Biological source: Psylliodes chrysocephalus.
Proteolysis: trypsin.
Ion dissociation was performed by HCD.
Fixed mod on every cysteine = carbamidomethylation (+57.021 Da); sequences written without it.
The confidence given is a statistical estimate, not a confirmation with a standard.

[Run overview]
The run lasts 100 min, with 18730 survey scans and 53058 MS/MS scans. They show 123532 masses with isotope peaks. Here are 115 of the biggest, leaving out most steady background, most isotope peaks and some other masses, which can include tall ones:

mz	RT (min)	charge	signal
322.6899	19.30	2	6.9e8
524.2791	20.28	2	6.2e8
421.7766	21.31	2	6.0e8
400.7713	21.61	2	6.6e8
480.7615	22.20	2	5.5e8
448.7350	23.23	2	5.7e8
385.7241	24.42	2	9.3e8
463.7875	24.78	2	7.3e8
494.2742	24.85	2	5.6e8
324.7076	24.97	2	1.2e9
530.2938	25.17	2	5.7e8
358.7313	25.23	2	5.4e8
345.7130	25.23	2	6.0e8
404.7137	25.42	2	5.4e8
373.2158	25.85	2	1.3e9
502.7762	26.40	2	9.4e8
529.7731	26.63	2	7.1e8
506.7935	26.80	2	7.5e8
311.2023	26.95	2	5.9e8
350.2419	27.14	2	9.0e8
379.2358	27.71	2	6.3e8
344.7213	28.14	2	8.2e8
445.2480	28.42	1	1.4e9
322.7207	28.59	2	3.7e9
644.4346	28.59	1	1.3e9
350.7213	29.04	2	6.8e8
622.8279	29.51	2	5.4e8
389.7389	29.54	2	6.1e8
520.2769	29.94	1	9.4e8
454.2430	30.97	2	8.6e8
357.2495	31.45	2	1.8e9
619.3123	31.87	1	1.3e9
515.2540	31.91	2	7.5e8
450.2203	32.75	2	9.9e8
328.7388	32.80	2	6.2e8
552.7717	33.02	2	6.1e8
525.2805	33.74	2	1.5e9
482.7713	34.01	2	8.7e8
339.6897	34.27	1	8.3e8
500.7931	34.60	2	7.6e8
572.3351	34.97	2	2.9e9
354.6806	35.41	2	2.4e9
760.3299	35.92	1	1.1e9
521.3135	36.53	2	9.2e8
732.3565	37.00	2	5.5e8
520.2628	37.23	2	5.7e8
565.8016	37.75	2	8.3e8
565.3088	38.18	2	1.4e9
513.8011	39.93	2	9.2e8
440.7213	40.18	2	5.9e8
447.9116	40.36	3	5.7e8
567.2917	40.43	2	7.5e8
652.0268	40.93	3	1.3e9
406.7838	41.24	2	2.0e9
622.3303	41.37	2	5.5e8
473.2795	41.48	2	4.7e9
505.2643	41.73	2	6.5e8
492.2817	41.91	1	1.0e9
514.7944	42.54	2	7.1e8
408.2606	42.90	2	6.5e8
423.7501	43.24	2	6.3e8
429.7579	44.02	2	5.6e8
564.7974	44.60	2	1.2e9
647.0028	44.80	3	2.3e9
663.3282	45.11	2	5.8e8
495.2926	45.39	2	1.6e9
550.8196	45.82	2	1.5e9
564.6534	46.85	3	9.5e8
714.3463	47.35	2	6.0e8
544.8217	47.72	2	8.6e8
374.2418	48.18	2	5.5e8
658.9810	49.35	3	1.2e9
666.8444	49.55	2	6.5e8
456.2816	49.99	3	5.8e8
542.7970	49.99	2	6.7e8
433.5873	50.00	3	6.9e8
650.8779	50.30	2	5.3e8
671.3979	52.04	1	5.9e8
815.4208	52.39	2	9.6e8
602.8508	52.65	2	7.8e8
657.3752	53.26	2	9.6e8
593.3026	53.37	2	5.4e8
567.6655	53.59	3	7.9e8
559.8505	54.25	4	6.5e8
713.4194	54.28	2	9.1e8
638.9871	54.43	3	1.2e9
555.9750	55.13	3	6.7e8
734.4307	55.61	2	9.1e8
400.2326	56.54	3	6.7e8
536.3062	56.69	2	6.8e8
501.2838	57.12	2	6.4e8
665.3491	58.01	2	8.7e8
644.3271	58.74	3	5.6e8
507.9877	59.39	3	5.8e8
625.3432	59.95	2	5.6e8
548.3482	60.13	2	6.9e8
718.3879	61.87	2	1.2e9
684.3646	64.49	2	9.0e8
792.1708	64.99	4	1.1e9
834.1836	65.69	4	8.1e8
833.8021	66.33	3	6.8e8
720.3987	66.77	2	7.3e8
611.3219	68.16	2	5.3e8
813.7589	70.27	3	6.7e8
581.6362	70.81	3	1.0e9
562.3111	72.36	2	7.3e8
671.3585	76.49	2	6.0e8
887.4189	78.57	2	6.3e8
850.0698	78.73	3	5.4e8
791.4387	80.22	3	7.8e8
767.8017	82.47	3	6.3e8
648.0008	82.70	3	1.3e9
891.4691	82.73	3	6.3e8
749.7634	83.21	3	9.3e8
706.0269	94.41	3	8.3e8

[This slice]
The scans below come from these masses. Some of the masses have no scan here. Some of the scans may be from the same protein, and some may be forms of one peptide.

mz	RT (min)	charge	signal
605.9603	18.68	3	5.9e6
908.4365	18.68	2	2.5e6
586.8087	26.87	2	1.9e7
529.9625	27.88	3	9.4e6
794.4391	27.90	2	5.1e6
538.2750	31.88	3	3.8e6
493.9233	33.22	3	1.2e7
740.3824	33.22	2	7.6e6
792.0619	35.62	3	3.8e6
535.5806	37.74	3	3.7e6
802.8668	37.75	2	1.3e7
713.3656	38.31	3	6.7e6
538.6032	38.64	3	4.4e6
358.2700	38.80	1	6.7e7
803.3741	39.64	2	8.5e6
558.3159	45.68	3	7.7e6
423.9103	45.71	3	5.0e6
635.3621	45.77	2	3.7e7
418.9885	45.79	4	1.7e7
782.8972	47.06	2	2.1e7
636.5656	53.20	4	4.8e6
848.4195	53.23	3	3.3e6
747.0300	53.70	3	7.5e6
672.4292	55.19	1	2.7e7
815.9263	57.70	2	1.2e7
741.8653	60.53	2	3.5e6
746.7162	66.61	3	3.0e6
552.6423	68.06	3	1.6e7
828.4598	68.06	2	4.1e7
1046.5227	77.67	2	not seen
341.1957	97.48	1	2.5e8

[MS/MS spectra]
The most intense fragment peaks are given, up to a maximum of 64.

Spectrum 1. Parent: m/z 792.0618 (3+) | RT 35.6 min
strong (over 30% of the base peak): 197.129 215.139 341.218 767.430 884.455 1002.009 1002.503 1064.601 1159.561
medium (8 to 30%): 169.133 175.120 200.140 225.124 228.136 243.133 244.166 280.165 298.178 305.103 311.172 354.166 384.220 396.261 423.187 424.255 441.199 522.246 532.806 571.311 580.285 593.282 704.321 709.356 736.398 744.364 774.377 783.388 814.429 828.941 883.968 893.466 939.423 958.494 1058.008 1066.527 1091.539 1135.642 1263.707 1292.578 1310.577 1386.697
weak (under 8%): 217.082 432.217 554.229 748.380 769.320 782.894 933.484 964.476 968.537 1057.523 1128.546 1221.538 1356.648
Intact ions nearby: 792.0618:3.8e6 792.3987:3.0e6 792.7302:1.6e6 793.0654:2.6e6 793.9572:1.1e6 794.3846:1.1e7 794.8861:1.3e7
Peptide candidates:
1. ELESMQGQHAQAPSIPVTEPPK - 99%
Peak assignments: 169.133 [internal PV-CO], 197.129 [internal PV], 215.139 [a(2)], 217.082 [internal ES], 225.124 [b(2)-H2O], 243.133 [b(2)], 244.166 [y(2)], 280.165 [internal PSI-H2O], 298.178 [internal PSI], 341.218 [y(3)], 354.166 [b(3)-H2O], 384.220 [y(7) 2+], 441.199 [b(4)-H2O], 532.806 [y(10) 2+], 571.311 [y(5)], 704.321 [b(13) 2+], 736.398 [y(14) 2+], 767.430 [y(7)], 828.941 [y(16) 2+], 883.968 [y(17)-H2O 2+], 884.455 [y(17)-NH3 2+], 958.494 [y(18) 2+], 1002.009 [y(19) 2+], 1002.503 [y(19) 2+ iso1], 1057.523 [y(20)-H2O 2+], 1058.008 [y(20)-NH3 2+], 1064.601 [y(10)], 1066.527 [y(20) 2+], 1135.642 [y(11)], 1221.538 [b(11)-H2O], 1263.707 [y(12)], 1292.578 [b(12)-H2O], 1310.577 [b(12)]

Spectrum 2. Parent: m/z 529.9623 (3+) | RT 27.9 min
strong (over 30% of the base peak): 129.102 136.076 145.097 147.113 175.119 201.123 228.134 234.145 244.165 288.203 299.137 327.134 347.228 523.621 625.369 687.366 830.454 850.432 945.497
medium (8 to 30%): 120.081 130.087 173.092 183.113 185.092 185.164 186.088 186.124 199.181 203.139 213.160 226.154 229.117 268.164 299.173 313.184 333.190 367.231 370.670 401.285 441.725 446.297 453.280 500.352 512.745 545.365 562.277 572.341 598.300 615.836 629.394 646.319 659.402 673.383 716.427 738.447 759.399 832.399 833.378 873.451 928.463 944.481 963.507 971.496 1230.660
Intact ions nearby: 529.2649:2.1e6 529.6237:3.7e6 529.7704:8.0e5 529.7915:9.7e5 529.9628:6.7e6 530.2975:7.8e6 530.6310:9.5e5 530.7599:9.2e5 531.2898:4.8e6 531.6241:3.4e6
Peptide candidates:
1. TAGKPGIIYDSQLPK - 99%
Peak assignments: 129.102 [y(1)-H2O], 130.087 [y(1)-NH3], 136.076 [imm. Y], 145.097 [a(2)], 147.113 [y(1)], 173.092 [b(2)], 226.154 [y(2)-H2O], 228.134 [b(5) 2+], 244.165 [y(2)], 268.164 [internal PGI], 313.184 [b(7) 2+], 572.341 [y(5)], 615.836 [y(11) 2+], 625.369 [b(7)], 687.366 [y(6)], 738.447 [b(8)], 850.432 [y(7)], 945.497 [y(8)-H2O], 963.507 [y(8)], 1230.660 [y(11)]

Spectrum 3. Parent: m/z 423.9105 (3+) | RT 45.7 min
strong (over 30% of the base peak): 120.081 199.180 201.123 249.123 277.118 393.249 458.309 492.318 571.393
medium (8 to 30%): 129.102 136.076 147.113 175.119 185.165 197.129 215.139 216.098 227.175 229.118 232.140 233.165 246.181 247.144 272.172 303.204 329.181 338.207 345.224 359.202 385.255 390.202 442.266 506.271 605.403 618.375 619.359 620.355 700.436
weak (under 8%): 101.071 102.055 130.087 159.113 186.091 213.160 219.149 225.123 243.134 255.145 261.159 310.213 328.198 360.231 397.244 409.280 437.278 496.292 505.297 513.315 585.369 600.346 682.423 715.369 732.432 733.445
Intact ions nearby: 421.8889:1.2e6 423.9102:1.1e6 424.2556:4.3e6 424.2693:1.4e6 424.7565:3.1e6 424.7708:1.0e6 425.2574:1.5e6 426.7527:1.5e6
Peptide candidates:
1. TNLILDSQLPR - 90%
Peak assignments: 101.071 [imm. Q], 175.119 [y(1)], 216.098 [b(2)], 255.145 [y(2)-NH3], 272.172 [y(2)], 329.181 [b(3)], 385.255 [y(3)], 442.266 [b(4)], 496.292 [y(4)-NH3], 513.315 [y(4)], 600.346 [y(5)], 715.369 [y(6)]

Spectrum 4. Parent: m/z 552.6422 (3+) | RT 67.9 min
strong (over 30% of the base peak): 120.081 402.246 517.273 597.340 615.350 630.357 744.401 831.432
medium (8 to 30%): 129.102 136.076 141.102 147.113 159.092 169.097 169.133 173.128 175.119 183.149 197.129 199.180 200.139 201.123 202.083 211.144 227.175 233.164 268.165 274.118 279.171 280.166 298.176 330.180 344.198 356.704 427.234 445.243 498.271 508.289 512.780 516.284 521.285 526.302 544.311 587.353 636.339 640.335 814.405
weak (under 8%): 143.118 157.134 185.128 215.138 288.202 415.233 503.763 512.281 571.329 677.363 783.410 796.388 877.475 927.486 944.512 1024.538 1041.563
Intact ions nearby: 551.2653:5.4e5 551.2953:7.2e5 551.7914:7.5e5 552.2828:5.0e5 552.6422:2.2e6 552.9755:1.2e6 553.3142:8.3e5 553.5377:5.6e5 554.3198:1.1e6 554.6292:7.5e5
Peptide candidates:
1. APVFTVPLSNIDNLR - 99%
Peak assignments: 120.081 [imm. F], 141.102 [a(2)], 169.097 [b(2)], 169.133 [internal PV-CO], 173.128 [internal TV-CO], 175.119 [y(1)], 183.149 [internal PL-CO], 197.129 [internal PV], 201.123 [internal TV], 202.083 [internal SN], 211.144 [internal PL], 268.165 [b(3)], 280.166 [internal TVP-H2O], 288.202 [y(2)], 298.176 [internal TVP], 344.198 [internal PVF], 402.246 [y(3)], 415.233 [b(4)], 445.243 [internal PVFT], 498.271 [b(5)-H2O], 512.281 [y(9)-H2O 2+], 512.780 [y(9)-NH3 2+], 516.284 [b(5)], 517.273 [y(4)], 521.285 [y(9) 2+], 544.311 [internal PVFTV], 587.353 [a(6)], 597.340 [b(6)-H2O], 615.350 [b(6)], 630.357 [y(5)], 744.401 [y(6)], 814.405 [y(7)-NH3], 831.432 [y(7)], 927.486 [y(8)-NH3], 944.512 [y(8)], 1024.538 [y(9)-NH3], 1041.563 [y(9)]

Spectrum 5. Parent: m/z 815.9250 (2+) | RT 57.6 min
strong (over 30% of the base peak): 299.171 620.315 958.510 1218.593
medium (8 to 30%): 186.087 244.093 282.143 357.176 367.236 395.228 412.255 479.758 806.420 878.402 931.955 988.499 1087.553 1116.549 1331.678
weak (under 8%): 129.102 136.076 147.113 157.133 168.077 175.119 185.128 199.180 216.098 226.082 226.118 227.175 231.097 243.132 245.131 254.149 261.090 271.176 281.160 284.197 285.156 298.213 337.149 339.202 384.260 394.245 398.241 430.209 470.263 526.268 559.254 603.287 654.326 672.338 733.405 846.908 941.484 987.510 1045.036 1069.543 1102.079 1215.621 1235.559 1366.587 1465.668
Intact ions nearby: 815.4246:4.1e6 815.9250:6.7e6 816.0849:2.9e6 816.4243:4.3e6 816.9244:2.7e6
Peptide candidates:
1. QGIIMEPQLPSNFR picked at isotope +1 - 99%
Peak assignments: 168.077 [b(2)-H2O], 175.119 [y(1)], 186.087 [b(2)], 199.180 [internal II-CO], 226.118 [internal PQ], 227.175 [internal II], 245.131 [internal IM], 261.090 [internal ME], 271.176 [a(3)], 281.160 [b(3)-H2O], 282.143 [b(3)-NH3], 284.197 [internal GII], 299.171 [b(3)], 339.202 [internal PQL], 384.260 [a(4)], 394.245 [b(4)-H2O], 395.228 [b(4)-NH3], 412.255 [b(4)], 479.758 [y(8) 2+], 526.268 [b(5)-NH3], 603.287 [y(5)-NH3], 620.315 [y(5)], 654.326 [b(6)-H2O], 672.338 [b(6)], 733.405 [y(6)], 806.420 [p-H2O 2+], 941.484 [y(8)-NH3], 958.510 [y(8)], 1069.543 [y(9)-H2O], 1087.553 [y(9)], 1218.593 [y(10)], 1331.678 [y(11)]

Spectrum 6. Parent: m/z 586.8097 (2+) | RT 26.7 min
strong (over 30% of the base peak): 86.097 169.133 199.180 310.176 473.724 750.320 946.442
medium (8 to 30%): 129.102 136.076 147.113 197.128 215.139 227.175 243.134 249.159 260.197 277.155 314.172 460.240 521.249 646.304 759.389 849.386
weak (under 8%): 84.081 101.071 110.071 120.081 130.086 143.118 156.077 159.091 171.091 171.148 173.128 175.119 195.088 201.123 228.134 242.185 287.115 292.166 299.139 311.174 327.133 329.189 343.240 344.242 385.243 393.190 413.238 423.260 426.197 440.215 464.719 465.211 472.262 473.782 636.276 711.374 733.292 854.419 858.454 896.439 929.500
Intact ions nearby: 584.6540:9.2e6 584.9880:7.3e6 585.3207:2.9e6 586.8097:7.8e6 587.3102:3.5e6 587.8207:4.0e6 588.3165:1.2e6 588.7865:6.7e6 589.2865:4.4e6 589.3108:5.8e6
Peptide candidates:
1. LIPVNDQSMR - 99%
Peak assignments: 86.097 [imm. L/I], 101.071 [imm. Q], 169.133 [internal PV-CO], 175.119 [y(1)], 197.128 [internal PV], 199.180 [a(2)], 227.175 [b(2)], 393.190 [y(3)], 426.197 [internal PVND], 464.719 [y(8)-H2O 2+], 465.211 [y(8)-NH3 2+], 473.724 [y(8) 2+], 521.249 [y(4)], 636.276 [y(5)], 733.292 [y(6)-NH3], 750.320 [y(6)], 849.386 [y(7)], 946.442 [y(8)]

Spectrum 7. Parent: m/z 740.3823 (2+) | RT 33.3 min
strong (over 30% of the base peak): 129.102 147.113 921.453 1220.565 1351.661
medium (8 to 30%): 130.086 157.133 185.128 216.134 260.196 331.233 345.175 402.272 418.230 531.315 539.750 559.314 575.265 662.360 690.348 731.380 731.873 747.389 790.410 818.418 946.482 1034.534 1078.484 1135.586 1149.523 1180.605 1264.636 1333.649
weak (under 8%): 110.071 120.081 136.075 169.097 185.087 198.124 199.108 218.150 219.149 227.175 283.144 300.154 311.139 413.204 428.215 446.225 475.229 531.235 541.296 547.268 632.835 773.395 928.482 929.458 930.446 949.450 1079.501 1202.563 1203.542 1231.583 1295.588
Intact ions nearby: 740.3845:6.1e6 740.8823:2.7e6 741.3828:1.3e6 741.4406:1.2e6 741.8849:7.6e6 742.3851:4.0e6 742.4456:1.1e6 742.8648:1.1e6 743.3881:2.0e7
Peptide candidates:
1. KSETLMQMEAAIK - 99%
Peak assignments: 129.102 [y(1)-H2O], 130.086 [y(1)-NH3], 147.113 [y(1)], 198.124 [b(2)-H2O], 199.108 [b(2)-NH3], 216.134 [b(2)], 260.196 [y(2)], 331.233 [y(3)], 345.175 [b(3)], 402.272 [y(4)], 428.215 [b(4)-H2O], 446.225 [b(4)], 475.229 [b(8) 2+], 531.235 [b(9)-NH3 2+], 531.315 [y(5)], 539.750 [b(9) 2+], 541.296 [b(5)-H2O], 559.314 [b(5)], 575.265 [b(10) 2+], 662.360 [y(6)], 690.348 [b(6)], 731.380 [p-H2O 2+], 731.873 [p-NH3 2+], 773.395 [y(7)-NH3], 790.410 [y(7)], 818.418 [b(7)], 921.453 [y(8)], 949.450 [b(8)], 1034.534 [y(9)], 1078.484 [b(9)], 1135.586 [y(10)], 1149.523 [b(10)], 1202.563 [b(11)-H2O], 1203.542 [b(11)-NH3], 1220.565 [b(11)], 1264.636 [y(11)], 1333.649 [b(12)], 1351.661 [y(12)]
Further peaks fit a co-eluting peptide: ALDSM(ox)QASLEAEAK [z=2] - 185.128 [b(2)], 218.150 [y(2)], 300.154 [b(3)], 418.230 [y(4)], 747.389 [y(7)], 946.482 [y(9)]

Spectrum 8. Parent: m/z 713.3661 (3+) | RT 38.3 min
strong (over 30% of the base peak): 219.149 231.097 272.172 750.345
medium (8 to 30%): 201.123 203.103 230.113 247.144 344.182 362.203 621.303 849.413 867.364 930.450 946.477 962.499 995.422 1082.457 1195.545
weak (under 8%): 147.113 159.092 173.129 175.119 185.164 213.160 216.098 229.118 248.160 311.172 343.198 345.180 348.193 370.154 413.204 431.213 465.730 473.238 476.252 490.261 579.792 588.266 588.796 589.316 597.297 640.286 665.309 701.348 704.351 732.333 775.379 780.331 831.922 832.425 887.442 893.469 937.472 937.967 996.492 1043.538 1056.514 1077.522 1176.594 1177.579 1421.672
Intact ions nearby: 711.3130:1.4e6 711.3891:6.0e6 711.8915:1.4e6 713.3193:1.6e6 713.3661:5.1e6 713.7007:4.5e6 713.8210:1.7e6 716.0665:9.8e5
Peptide candidates:
1. FVTQIKDQTDLVEMQNTK - 99%
Peak assignments: 147.113 [y(1)], 173.129 [internal VT-CO], 185.164 [internal LV-CO], 201.123 [internal VT], 213.160 [internal LV], 216.098 [internal NT], 219.149 [a(2)], 229.118 [internal DL], 230.113 [internal TQ], 247.144 [b(2)], 248.160 [y(2)], 343.198 [internal TQI], 345.180 [y(3)-NH3], 348.193 [b(3)], 362.203 [y(3)], 473.238 [y(4)-NH3], 476.252 [b(4)], 490.261 [y(4)], 579.792 [b(10)-H2O 2+], 588.796 [b(10) 2+], 621.303 [y(5)], 732.333 [y(6)-H2O], 750.345 [y(6)], 775.379 [y(13) 2+], 831.922 [y(14) 2+], 832.425 [y(14) 2+ iso1], 849.413 [y(7)], 887.442 [y(15)-NH3 2+], 937.967 [y(16)-NH3 2+], 946.477 [y(16) 2+], 962.499 [y(8)], 996.492 [b(17) 2+], 1077.522 [y(9)], 1176.594 [b(10)]
Further peaks fit a co-eluting peptide: TELSQSDMFDPR [z=2] - 175.119 [y(1)], 231.097 [b(2)], 272.172 [y(2)], 344.182 [b(3)], 431.213 [b(4)], 665.309 [y(5)], 780.331 [y(6)], 867.364 [y(7)], 995.422 [y(8)], 1082.457 [y(9)], 1195.545 [y(10)]

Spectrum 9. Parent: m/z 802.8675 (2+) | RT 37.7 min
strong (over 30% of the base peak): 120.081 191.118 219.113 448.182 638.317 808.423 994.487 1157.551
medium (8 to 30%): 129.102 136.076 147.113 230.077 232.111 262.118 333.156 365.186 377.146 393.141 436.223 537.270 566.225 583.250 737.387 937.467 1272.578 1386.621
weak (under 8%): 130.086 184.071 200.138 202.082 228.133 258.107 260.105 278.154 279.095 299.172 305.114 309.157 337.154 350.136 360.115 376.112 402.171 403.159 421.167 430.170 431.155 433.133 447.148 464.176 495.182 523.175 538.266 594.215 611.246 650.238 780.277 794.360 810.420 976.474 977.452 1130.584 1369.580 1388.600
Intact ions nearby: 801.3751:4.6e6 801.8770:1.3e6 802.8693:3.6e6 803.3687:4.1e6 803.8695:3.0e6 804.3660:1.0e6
Peptide candidates:
1. AFNDYGEAVTTASMK - 99%
Peak assignments: 120.081 [imm. F], 129.102 [y(1)-H2O], 130.086 [y(1)-NH3], 136.076 [imm. Y], 147.113 [y(1)], 191.118 [a(2)], 202.082 [internal ND-CO], 219.113 [b(2)], 230.077 [internal ND], 258.107 [internal GEA], 262.118 [internal FN], 278.154 [y(2)], 279.095 [internal DY], 333.156 [b(3)], 350.136 [internal YGE], 365.186 [y(3)], 377.146 [internal FND], 393.141 [internal NDY], 430.170 [b(4)-H2O], 431.155 [b(4)-NH3], 436.223 [y(4)], 448.182 [b(4)], 537.270 [y(5)], 583.250 [a(5)], 594.215 [b(5)-NH3], 611.246 [b(5)], 638.317 [y(6)], 737.387 [y(7)], 780.277 [b(7)-NH3], 794.360 [p-NH3 2+], 808.423 [y(8)], 937.467 [y(9)], 976.474 [y(10)-H2O], 977.452 [y(10)-NH3], 994.487 [y(10)], 1157.551 [y(11)], 1272.578 [y(12)], 1386.621 [y(13)]

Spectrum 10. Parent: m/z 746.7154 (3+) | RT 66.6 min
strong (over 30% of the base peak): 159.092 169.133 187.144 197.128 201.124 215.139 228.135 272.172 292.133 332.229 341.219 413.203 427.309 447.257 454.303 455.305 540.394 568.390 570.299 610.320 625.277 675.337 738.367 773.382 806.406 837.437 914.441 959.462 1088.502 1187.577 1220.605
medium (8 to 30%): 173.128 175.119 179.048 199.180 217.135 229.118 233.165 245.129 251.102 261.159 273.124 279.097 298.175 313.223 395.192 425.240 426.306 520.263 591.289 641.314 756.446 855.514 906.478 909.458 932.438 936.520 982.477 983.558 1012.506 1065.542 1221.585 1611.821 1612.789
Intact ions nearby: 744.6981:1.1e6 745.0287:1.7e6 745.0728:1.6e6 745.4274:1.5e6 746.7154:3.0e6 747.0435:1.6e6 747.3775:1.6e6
Peptide candidates:
1. LTPVTDPDLVVEWYYN(deam)GKK - 99%
Peak assignments: 159.092 [imm. W], 187.144 [a(2)], 197.128 [b(2)-H2O], 215.139 [b(2)], 298.175 [internal TPV], 332.229 [y(3)], 413.203 [internal PVTD], 425.240 [internal PDLV], 447.257 [y(4)], 610.320 [y(5)], 675.337 [y(17) 3+], 773.382 [y(6)], 806.406 [y(13) 2+], 914.441 [y(15) 2+], 959.462 [y(7)], 1012.506 [y(17) 2+], 1088.502 [y(8)], 1187.577 [y(9)]

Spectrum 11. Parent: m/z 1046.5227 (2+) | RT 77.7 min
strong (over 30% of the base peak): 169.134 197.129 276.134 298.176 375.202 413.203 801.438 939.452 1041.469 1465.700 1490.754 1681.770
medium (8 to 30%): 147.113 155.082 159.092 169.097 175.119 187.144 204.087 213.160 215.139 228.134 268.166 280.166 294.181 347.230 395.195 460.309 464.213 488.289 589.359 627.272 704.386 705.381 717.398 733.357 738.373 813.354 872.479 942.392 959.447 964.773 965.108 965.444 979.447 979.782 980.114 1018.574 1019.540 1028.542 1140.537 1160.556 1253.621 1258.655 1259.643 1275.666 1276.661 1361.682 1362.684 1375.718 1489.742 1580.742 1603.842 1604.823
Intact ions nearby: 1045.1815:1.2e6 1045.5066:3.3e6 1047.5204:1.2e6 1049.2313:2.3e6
Compared with scan 10, this peptide measures about 146.09 Da lighter. Recurring here: that scan's b(2). Moved by the same mass, divided by the ion's charge: that scan's y(7) to 813.354 (y(6) here), y(8) to 942.392 (y(7) here), y(9) to 1041.469 (y(8) here), y(13) 2+ to 733.357 (y(12) 2+ here), y(17) 2+ to 939.452 (y(16) 2+ here).
Peptide candidates:
1. LTPVTDPDLVVEWYYN(-nh3)GK - 70%
Peak assignments: 147.113 [y(1)], 159.092 [imm. W], 187.144 [a(2)], 197.129 [b(2)-H2O], 215.139 [b(2)], 280.166 [internal TPV-H2O], 294.181 [b(3)-H2O], 298.176 [internal TPV], 413.203 [internal PVTD], 464.213 [y(4)], 627.272 [y(5)], 733.357 [y(12) 2+], 813.354 [y(6)], 939.452 [y(16) 2+], 942.392 [y(7)], 1041.469 [y(8)], 1140.537 [y(9)], 1253.621 [y(10)], 1465.700 [y(12)], 1580.742 [y(13)], 1681.770 [y(14)]

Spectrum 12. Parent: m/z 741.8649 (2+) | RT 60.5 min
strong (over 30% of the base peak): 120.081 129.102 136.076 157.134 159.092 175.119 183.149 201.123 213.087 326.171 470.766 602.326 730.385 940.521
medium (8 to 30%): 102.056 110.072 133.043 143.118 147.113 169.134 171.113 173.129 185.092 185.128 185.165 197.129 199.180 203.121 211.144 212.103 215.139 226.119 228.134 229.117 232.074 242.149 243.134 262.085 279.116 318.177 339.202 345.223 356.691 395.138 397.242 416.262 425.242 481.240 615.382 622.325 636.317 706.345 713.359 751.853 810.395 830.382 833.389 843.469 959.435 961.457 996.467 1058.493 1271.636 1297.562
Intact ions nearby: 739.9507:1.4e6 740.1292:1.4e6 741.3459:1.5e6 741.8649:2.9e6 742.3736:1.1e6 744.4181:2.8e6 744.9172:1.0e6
Peptide candidates:
1. PDLVVEWYYNGK - 99%
Peak assignments: 102.056 [imm. E], 129.102 [y(1)-H2O], 136.076 [imm. Y], 147.113 [y(1)], 159.092 [imm. W], 185.092 [a(2)], 213.087 [b(2)], 318.177 [y(3)], 326.171 [b(3)], 397.242 [a(4)], 425.242 [b(4)], 481.240 [y(4)], 830.382 [y(6)], 1058.493 [y(8)]

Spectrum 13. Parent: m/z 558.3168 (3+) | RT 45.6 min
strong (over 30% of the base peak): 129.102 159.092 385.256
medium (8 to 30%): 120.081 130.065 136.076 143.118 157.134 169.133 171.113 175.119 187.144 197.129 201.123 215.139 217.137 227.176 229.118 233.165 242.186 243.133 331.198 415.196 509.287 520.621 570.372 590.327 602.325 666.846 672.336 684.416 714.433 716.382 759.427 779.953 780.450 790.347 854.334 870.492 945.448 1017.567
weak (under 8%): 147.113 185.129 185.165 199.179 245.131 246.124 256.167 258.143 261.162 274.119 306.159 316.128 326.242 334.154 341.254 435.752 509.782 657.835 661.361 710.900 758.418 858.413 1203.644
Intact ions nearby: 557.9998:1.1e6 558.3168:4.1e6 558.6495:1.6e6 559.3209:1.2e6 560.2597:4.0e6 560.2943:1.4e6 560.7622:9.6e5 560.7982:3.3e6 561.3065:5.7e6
Peptide candidates:
1. LKVEWFWNGKPLR - 99%
Peak assignments: 120.081 [imm. F], 159.092 [imm. W], 175.119 [y(1)], 242.186 [b(2)], 341.254 [b(3)], 385.256 [y(3)], 415.196 [internal VEW], 435.752 [y(7) 2+], 509.287 [y(8) 2+], 520.621 [y(12) 3+], 570.372 [y(5)], 602.325 [y(9) 2+], 657.835 [y(10)-H2O 2+], 666.846 [y(10) 2+], 684.416 [y(6)], 716.382 [y(11) 2+], 870.492 [y(7)], 1017.567 [y(8)], 1203.644 [y(9)]

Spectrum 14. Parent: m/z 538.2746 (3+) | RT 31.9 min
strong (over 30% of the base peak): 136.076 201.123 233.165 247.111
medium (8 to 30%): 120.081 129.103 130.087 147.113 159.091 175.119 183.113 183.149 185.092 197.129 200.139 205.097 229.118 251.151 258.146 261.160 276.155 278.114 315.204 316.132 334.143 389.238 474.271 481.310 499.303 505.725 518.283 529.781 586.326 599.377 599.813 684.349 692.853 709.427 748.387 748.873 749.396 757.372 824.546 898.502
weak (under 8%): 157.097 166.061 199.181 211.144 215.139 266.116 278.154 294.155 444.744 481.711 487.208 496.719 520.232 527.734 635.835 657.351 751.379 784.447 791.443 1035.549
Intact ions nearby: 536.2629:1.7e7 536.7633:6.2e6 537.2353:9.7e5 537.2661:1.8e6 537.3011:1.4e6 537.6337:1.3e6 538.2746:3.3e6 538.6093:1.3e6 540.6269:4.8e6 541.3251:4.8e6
Peptide candidates:
1. VEWYHNGQPILEK - 99%
Peak assignments: 129.103 [y(1)-H2O], 130.087 [y(1)-NH3], 136.076 [imm. Y], 147.113 [y(1)], 159.091 [imm. W], 201.123 [a(2)], 229.118 [b(2)], 258.146 [y(2)-H2O], 276.155 [y(2)], 389.238 [y(3)], 487.208 [internal WYH], 518.283 [y(9) 2+], 599.377 [y(5)], 599.813 [y(10) 2+], 684.349 [y(11)-NH3 2+], 692.853 [y(11) 2+], 709.427 [y(6)-H2O], 757.372 [y(12) 2+], 784.447 [y(7)], 898.502 [y(8)], 1035.549 [y(9)]

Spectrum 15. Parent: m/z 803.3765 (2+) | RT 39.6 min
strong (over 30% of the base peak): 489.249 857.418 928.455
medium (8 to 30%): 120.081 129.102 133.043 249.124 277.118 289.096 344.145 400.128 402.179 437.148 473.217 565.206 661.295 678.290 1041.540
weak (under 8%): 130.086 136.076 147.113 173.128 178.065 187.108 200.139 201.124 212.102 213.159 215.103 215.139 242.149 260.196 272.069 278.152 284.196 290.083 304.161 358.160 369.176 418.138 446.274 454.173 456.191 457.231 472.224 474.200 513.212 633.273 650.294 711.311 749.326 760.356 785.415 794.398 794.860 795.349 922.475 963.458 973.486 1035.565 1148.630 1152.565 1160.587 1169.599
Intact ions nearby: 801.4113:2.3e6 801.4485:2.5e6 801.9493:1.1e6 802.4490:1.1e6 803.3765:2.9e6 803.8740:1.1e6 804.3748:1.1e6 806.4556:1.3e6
Peptide candidates:
1. FECQLAPVGDPNMK - 99%
Peak assignments: 120.081 [imm. F], 129.102 [y(1)-H2O], 130.086 [y(1)-NH3], 133.043 [imm. C(cam)], 147.113 [y(1)], 212.102 [internal PN], 242.149 [internal QL], 249.124 [a(2)], 277.118 [b(2)], 278.152 [y(2)], 289.096 [internal CQ], 369.176 [internal PVGD], 400.128 [internal ECQ-H2O], 402.179 [internal CQL], 418.138 [internal ECQ], 437.148 [b(3)], 472.224 [y(4)-NH3], 473.217 [internal CQLA], 489.249 [y(4)], 565.206 [b(4)], 650.294 [a(5)], 661.295 [y(6)], 678.290 [b(5)], 749.326 [b(6)], 794.860 [p-NH3 2+], 857.418 [y(8)], 928.455 [y(9)], 1041.540 [y(10)], 1152.565 [y(11)-NH3], 1169.599 [y(11)]

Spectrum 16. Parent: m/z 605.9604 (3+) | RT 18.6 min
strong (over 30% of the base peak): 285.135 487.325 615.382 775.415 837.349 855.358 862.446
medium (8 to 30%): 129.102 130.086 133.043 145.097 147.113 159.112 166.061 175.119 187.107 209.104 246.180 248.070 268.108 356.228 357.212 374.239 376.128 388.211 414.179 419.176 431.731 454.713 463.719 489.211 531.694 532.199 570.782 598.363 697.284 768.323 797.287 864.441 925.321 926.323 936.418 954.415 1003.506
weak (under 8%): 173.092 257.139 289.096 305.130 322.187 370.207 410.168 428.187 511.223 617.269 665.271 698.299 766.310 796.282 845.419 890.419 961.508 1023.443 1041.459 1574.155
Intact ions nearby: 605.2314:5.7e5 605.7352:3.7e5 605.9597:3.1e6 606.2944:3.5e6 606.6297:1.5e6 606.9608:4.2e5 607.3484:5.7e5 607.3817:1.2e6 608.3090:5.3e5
Peptide candidates:
1. ATNSHGEASVSCQLQVK - 99%
Peak assignments: 129.102 [y(1)-H2O], 130.086 [y(1)-NH3], 133.043 [imm. C(cam)], 145.097 [a(2)], 147.113 [y(1)], 159.112 [internal SV-CO], 173.092 [b(2)], 187.107 [internal SV], 246.180 [y(2)], 248.070 [internal SC], 289.096 [internal CQ], 356.228 [y(3)-H2O], 357.212 [y(3)-NH3], 370.207 [internal QLQ], 374.239 [y(3)], 376.128 [internal SCQ], 388.211 [y(6) 2+], 419.176 [b(9)-H2O 2+], 428.187 [b(9) 2+], 431.731 [y(7) 2+], 487.325 [y(4)], 489.211 [internal SCQL], 511.223 [b(5)], 598.363 [y(5)-NH3], 615.382 [y(5)], 665.271 [b(13) 2+], 697.284 [b(7)], 768.323 [b(8)], 775.415 [y(6)], 837.349 [b(9)-H2O], 845.419 [y(7)-NH3], 855.358 [b(9)], 862.446 [y(7)], 936.418 [b(10)-H2O], 954.415 [b(10)], 961.508 [y(8)], 1023.443 [b(11)-H2O], 1041.459 [b(11)]

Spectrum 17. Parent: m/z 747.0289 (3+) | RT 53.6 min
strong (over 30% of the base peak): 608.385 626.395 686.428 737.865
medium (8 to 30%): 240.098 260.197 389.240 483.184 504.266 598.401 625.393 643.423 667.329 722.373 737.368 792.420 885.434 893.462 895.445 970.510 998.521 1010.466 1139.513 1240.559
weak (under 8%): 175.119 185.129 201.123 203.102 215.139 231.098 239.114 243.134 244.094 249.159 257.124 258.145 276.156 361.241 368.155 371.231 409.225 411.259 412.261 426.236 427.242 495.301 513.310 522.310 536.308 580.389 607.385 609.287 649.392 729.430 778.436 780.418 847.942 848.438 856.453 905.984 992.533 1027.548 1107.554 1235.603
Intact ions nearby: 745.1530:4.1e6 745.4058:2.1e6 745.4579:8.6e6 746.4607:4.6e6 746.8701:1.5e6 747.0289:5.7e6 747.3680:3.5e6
Peptide candidates:
1. KYTSEIYLTEDDLYDIEK picked at isotope +1 - 99%
Peak assignments: 258.145 [y(2)-H2O], 276.156 [y(2)], 371.231 [y(3)-H2O], 389.240 [y(3)], 504.266 [y(4)], 609.287 [b(5)], 667.329 [y(5)], 722.373 [b(6)], 780.418 [y(6)], 885.434 [b(7)], 895.445 [y(7)], 998.521 [b(8)], 1010.466 [y(8)], 1139.513 [y(9)], 1240.559 [y(10)]

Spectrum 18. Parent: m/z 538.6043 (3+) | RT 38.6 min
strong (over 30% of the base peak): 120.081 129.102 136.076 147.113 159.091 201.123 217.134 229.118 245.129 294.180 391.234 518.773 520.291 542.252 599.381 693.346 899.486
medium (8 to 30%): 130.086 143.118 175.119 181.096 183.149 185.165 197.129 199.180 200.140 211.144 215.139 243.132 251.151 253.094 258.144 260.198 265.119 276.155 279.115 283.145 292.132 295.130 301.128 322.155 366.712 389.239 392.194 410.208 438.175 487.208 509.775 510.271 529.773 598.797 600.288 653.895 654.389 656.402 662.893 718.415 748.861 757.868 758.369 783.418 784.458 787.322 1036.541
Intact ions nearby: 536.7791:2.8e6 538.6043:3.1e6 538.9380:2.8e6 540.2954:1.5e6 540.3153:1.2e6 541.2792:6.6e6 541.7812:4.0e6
Against scan 14, the neutral mass is about 0.99 Da heavier. Shared peaks include that scan's b(2), y(1), y(2), y(3), y(5) and y(7). Shifted by that mass, divided by the ion's charge: that scan's y(8) to 899.486, y(9) to 1036.541, y(9) 2+ to 518.773, y(11) 2+ to 693.346, y(12) 2+ to 757.868.
Peptide candidates:
1. VEWYHN(deam)GQPILEK - 99%
Peak assignments: 129.102 [y(1)-H2O], 130.086 [y(1)-NH3], 136.076 [imm. Y], 147.113 [y(1)], 159.091 [imm. W], 183.149 [internal PI-CO], 201.123 [a(2)], 211.144 [internal PI], 215.139 [internal LE-CO], 229.118 [b(2)], 243.132 [internal LE], 253.094 [internal HN(deam)], 258.144 [y(2)-H2O], 276.155 [y(2)], 301.128 [internal YH], 389.239 [y(3)], 438.175 [internal HN(deam)GQ], 487.208 [internal WYH], 509.775 [y(9)-H2O 2+], 518.773 [y(9) 2+], 599.381 [y(5)], 693.346 [y(11) 2+], 748.861 [y(12)-H2O 2+], 757.868 [y(12) 2+], 758.369 [y(12) 2+ iso1], 784.458 [y(7)], 899.486 [y(8)], 1036.541 [y(9)]

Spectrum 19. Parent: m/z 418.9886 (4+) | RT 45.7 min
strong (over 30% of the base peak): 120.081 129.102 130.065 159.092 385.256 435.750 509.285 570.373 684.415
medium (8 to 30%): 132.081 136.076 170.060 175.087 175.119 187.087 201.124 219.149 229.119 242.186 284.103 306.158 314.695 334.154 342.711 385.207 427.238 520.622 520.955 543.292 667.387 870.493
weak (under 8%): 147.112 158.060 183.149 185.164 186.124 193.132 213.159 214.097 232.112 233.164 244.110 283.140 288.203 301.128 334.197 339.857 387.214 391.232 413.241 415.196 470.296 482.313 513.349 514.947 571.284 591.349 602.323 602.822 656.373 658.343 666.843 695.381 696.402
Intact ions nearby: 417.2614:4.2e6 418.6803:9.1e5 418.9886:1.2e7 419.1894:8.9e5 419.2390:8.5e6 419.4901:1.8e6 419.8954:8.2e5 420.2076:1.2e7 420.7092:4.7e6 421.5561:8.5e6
The same neutral mass as scan 13, in a different charge state and at about the same time. Shared peaks include scan 13's y(5), y(6), y(7), y(7) 2+, y(8) 2+, y(9) 2+, y(10) 2+ and y(12) 3+.
Peptide candidates:
1. LKVEWFWNGKPLR - 99%
Peak assignments: 120.081 [imm. F], 159.092 [imm. W], 175.119 [y(1)], 186.124 [internal GK], 193.132 [y(3) 2+], 201.124 [internal VE-CO], 229.119 [internal VE], 242.186 [b(2)], 288.203 [y(2)], 301.128 [internal WN], 306.158 [internal WF-CO], 334.154 [internal WF], 334.197 [y(6)-NH3 2+], 339.857 [y(8) 3+], 342.711 [y(6) 2+], 385.256 [y(3)], 415.196 [internal VEW], 427.238 [y(7)-NH3 2+], 435.750 [y(7) 2+], 470.296 [b(4)], 509.285 [y(8) 2+], 513.349 [y(4)], 520.622 [y(12) 3+], 520.955 [y(12) 3+ iso1], 543.292 [internal KVEW], 570.373 [y(5)], 602.323 [y(9) 2+], 602.822 [y(9) 2+ iso1], 656.373 [b(5)], 666.843 [y(10) 2+], 667.387 [y(6)-NH3], 684.415 [y(6)], 870.493 [y(7)]

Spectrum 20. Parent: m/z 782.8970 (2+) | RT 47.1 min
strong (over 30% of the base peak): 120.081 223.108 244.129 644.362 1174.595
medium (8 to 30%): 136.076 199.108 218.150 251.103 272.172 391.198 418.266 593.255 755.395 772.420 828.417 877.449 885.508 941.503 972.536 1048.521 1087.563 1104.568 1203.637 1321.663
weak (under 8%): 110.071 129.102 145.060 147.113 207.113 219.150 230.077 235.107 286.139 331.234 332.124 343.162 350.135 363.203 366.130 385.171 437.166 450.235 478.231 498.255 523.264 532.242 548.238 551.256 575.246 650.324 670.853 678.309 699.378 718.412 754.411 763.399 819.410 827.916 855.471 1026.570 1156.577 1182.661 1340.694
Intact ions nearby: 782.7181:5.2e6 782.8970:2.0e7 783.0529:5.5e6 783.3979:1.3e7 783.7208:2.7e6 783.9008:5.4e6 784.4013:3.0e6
Peptide candidates:
1. SGVFSDSLQPESLAK - 99%
Peak assignments: 120.081 [imm. F], 129.102 [y(1)-H2O], 145.060 [b(2)], 147.113 [y(1)], 207.113 [internal FS-CO], 218.150 [y(2)], 235.107 [internal FS], 244.129 [b(3)], 331.234 [y(3)], 332.124 [internal FSD-H2O], 350.135 [internal FSD], 363.203 [a(4)], 391.198 [b(4)], 418.266 [y(4)], 437.166 [internal FSDS], 450.235 [a(5)], 478.231 [b(5)], 498.255 [internal PESLA], 575.246 [b(6)-H2O], 593.255 [b(6)], 644.362 [y(6)], 754.411 [y(7)-H2O], 755.395 [y(7)-NH3], 772.420 [y(7)], 885.508 [y(8)], 972.536 [y(9)], 1087.563 [y(10)], 1156.577 [y(11)-H2O], 1174.595 [y(11)], 1321.663 [y(12)]
Further peaks fit a co-eluting peptide: SYDNLVEGQHVYLEAQVEPR [z=3] - 251.103 [b(2)], 272.172 [y(2)], 366.130 [b(3)], 699.378 [y(6)], 828.417 [y(7)], 941.503 [y(8)], 1104.568 [y(9)], 1203.637 [y(10)], 1340.694 [y(11)]

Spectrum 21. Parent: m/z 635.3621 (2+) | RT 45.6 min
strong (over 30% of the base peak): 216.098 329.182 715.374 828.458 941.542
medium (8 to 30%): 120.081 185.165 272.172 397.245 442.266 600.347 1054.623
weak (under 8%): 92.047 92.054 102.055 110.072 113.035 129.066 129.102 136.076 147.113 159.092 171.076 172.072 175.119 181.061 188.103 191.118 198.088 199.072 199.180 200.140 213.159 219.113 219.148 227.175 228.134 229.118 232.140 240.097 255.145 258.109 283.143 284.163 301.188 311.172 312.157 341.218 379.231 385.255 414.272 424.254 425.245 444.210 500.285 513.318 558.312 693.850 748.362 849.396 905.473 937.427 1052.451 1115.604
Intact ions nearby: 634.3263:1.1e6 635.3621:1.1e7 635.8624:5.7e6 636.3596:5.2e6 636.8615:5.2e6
Same neutral mass as scan 3, in a different charge state and at about the same time. Recurring here: scan 3's b(3), b(4), y(1), y(2), y(3), y(4), y(5) and y(6).
Peptide candidates:
1. TNLILDSQLPR - 99%
Peak assignments: 175.119 [y(1)], 188.103 [a(2)], 198.088 [b(2)-H2O], 199.072 [b(2)-NH3], 199.180 [internal LI-CO], 200.140 [internal NL-CO], 216.098 [b(2)], 227.175 [internal LI], 228.134 [internal NL], 229.118 [internal LD], 255.145 [y(2)-NH3], 272.172 [y(2)], 301.188 [a(3)], 311.172 [b(3)-H2O], 312.157 [b(3)-NH3], 329.182 [b(3)], 341.218 [internal NLI], 385.255 [y(3)], 414.272 [a(4)], 424.254 [b(4)-H2O], 442.266 [b(4)], 444.210 [internal LDSQ], 513.318 [y(4)], 600.347 [y(5)], 715.374 [y(6)], 828.458 [y(7)], 941.542 [y(8)], 1054.623 [y(9)]

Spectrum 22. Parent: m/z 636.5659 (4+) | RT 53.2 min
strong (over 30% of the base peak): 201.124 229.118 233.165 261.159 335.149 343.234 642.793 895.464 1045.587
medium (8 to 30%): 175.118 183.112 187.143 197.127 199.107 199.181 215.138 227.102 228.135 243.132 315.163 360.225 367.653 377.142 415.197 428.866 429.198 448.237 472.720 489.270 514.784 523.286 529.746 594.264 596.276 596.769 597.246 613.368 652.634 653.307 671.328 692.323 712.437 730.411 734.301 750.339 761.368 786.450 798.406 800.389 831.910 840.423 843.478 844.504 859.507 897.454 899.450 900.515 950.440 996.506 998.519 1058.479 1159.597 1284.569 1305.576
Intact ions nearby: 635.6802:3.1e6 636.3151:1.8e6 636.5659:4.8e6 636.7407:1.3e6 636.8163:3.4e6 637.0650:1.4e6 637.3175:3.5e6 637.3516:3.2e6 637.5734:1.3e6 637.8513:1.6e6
Peptide candidates:
1. FIVEVKDNVDVPEGGPIHFDCR picked at isotope +1 - 99%
Peak assignments: 175.118 [y(1)], 197.127 [internal VP], 199.107 [internal PE-CO], 201.124 [internal VE-CO], 227.102 [internal PE], 229.118 [internal VE], 233.165 [a(2)], 261.159 [b(2)], 335.149 [y(2)], 360.225 [b(3)], 367.653 [y(5) 2+], 415.197 [y(6)-H2O 2+], 428.866 [y(11) 3+], 429.198 [y(11) 3+ iso1], 472.720 [y(7) 2+], 489.270 [b(4)], 529.746 [y(9) 2+], 594.264 [y(10) 2+], 597.246 [y(4)], 642.793 [y(11) 2+], 692.323 [y(12) 2+], 734.301 [y(5)], 761.368 [y(20) 3+], 1058.479 [y(9)], 1159.597 [b(10)], 1284.569 [y(11)]

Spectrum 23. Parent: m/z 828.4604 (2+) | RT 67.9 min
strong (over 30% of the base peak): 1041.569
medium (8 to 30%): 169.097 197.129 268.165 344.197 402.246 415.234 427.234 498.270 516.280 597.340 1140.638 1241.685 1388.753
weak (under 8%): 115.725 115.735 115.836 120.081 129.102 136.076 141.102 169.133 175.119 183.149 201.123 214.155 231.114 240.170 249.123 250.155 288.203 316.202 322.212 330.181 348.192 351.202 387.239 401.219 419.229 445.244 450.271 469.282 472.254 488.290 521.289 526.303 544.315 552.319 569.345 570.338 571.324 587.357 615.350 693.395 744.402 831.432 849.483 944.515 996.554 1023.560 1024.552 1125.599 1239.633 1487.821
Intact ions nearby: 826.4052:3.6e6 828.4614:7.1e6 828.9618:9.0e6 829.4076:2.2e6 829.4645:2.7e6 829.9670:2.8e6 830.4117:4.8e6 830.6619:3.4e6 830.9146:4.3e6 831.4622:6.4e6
Same neutral mass as scan 4, in a different charge state and at about the same time. Recurring here: scan 4's y(1), y(2), y(3), y(6), y(7), y(8), y(9) and y(9) 2+.
Peptide candidates:
1. APVFTVPLSNIDNLR - 99%
Peak assignments: 120.081 [imm. F], 141.102 [a(2)], 169.097 [b(2)], 169.133 [internal PV-CO], 175.119 [y(1)], 197.129 [internal PV], 201.123 [internal TV], 231.114 [internal FT-H2O], 240.170 [a(3)], 249.123 [internal FT], 250.155 [b(3)-H2O], 268.165 [b(3)], 288.203 [y(2)], 330.181 [internal VFT-H2O], 344.197 [internal PVF], 348.192 [internal VFT], 387.239 [a(4)], 402.246 [y(3)], 415.234 [b(4)], 445.244 [internal PVFT], 488.290 [a(5)], 498.270 [b(5)-H2O], 516.280 [b(5)], 521.289 [y(9) 2+], 544.315 [internal PVFTV], 587.357 [a(6)], 597.340 [b(6)-H2O], 615.350 [b(6)], 744.402 [y(6)], 831.432 [y(7)], 944.515 [y(8)], 1023.560 [y(9)-H2O], 1024.552 [y(9)-NH3], 1041.569 [y(9)], 1140.638 [y(10)], 1241.685 [y(11)], 1388.753 [y(12)], 1487.821 [y(13)]

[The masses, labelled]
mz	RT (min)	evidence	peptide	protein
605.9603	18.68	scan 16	ATNSHGEASVSCQLQVK	Titin (A0A9P0D1M7)
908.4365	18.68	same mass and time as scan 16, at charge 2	ATNSHGEASVSCQLQVK	Titin (A0A9P0D1M7)
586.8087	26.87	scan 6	LIPVNDQSMR	Titin (A0A9P0D1M7)
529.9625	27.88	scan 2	TAGKPGIIYDSQLPK	Titin (A0A9P0D1M7)
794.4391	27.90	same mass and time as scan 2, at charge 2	TAGKPGIIYDSQLPK	Titin (A0A9P0D1M7)
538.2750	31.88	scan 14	VEWYHNGQPILEK	Titin (A0A9P0D1M7)
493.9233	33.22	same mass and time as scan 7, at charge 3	KSETLMQMEAAIK	Titin (A0A9P0D1M7)
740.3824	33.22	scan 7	KSETLMQMEAAIK	Titin (A0A9P0D1M7)
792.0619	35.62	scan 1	ELESMQGQHAQAPSIPVTEPPK	Titin (A0A9P0D1M7)
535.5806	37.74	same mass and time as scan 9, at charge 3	AFNDYGEAVTTASMK	Titin (A0A9P0D1M7)
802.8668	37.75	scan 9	AFNDYGEAVTTASMK	Titin (A0A9P0D1M7)
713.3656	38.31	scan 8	FVTQIKDQTDLVEMQNTK	Titin (A0A9P0D1M7)
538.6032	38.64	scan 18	VEWYHN(deam)GQPILEK	Titin (A0A9P0D1M7)
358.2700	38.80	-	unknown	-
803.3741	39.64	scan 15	FECQLAPVGDPNMK	Titin (A0A9P0D1M7)
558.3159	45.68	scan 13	LKVEWFWNGKPLR	Titin (A0A9P0D1M7)
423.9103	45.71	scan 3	TNLILDSQLPR	Titin (A0A9P0D1M7)
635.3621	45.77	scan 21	TNLILDSQLPR	Titin (A0A9P0D1M7)
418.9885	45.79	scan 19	LKVEWFWNGKPLR	Titin (A0A9P0D1M7)
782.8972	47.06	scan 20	SGVFSDSLQPESLAK	Titin (A0A9P0D1M7)
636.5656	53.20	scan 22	FIVEVKDNVDVPEGGPIHFDCR picked at isotope +1	Titin (A0A9P0D1M7)
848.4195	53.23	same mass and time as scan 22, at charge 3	FIVEVKDNVDVPEGGPIHFDCR picked at isotope +1	Titin (A0A9P0D1M7)
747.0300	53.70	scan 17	KYTSEIYLTEDDLYDIEK picked at isotope +1	Titin (A0A9P0D1M7)
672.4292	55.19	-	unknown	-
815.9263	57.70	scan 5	QGIIMEPQLPSNFR picked at isotope +1	Titin (A0A9P0D1M7)
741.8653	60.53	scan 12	PDLVVEWYYNGK	Titin (A0A9P0D1M7)
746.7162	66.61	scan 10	LTPVTDPDLVVEWYYN(deam)GKK	Titin (A0A9P0D1M7)
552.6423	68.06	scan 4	APVFTVPLSNIDNLR	Titin (A0A9P0D1M7)
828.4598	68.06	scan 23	APVFTVPLSNIDNLR	Titin (A0A9P0D1M7)
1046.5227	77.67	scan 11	LTPVTDPDLVVEWYYN(-nh3)GK (uncertain)	Titin (A0A9P0D1M7), if the peptide is right
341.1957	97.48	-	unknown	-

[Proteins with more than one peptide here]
- Scans 1, 2, 3, 4, 5, 6, 7, 8, 9, 10, 12, 13, 14, 15, 16, 17, 18, 19, 20, 21, 22 and 23: 18 peptides of Titin (PSYICH_LOCUS13344, A0A9P0D1M7). These scans cover residues 3145-3157, 3207-3221, 3224-3245, 3268-3286, 3340-3350, 3381-3395, 3414-3426, 3459-3473, 3543-3552, 3596-3612, 3615-3628, 3659-3680, 3900-3930, 3936-3967 and 4026-4040 of its 4818 residues. Scan 11 may belong here too.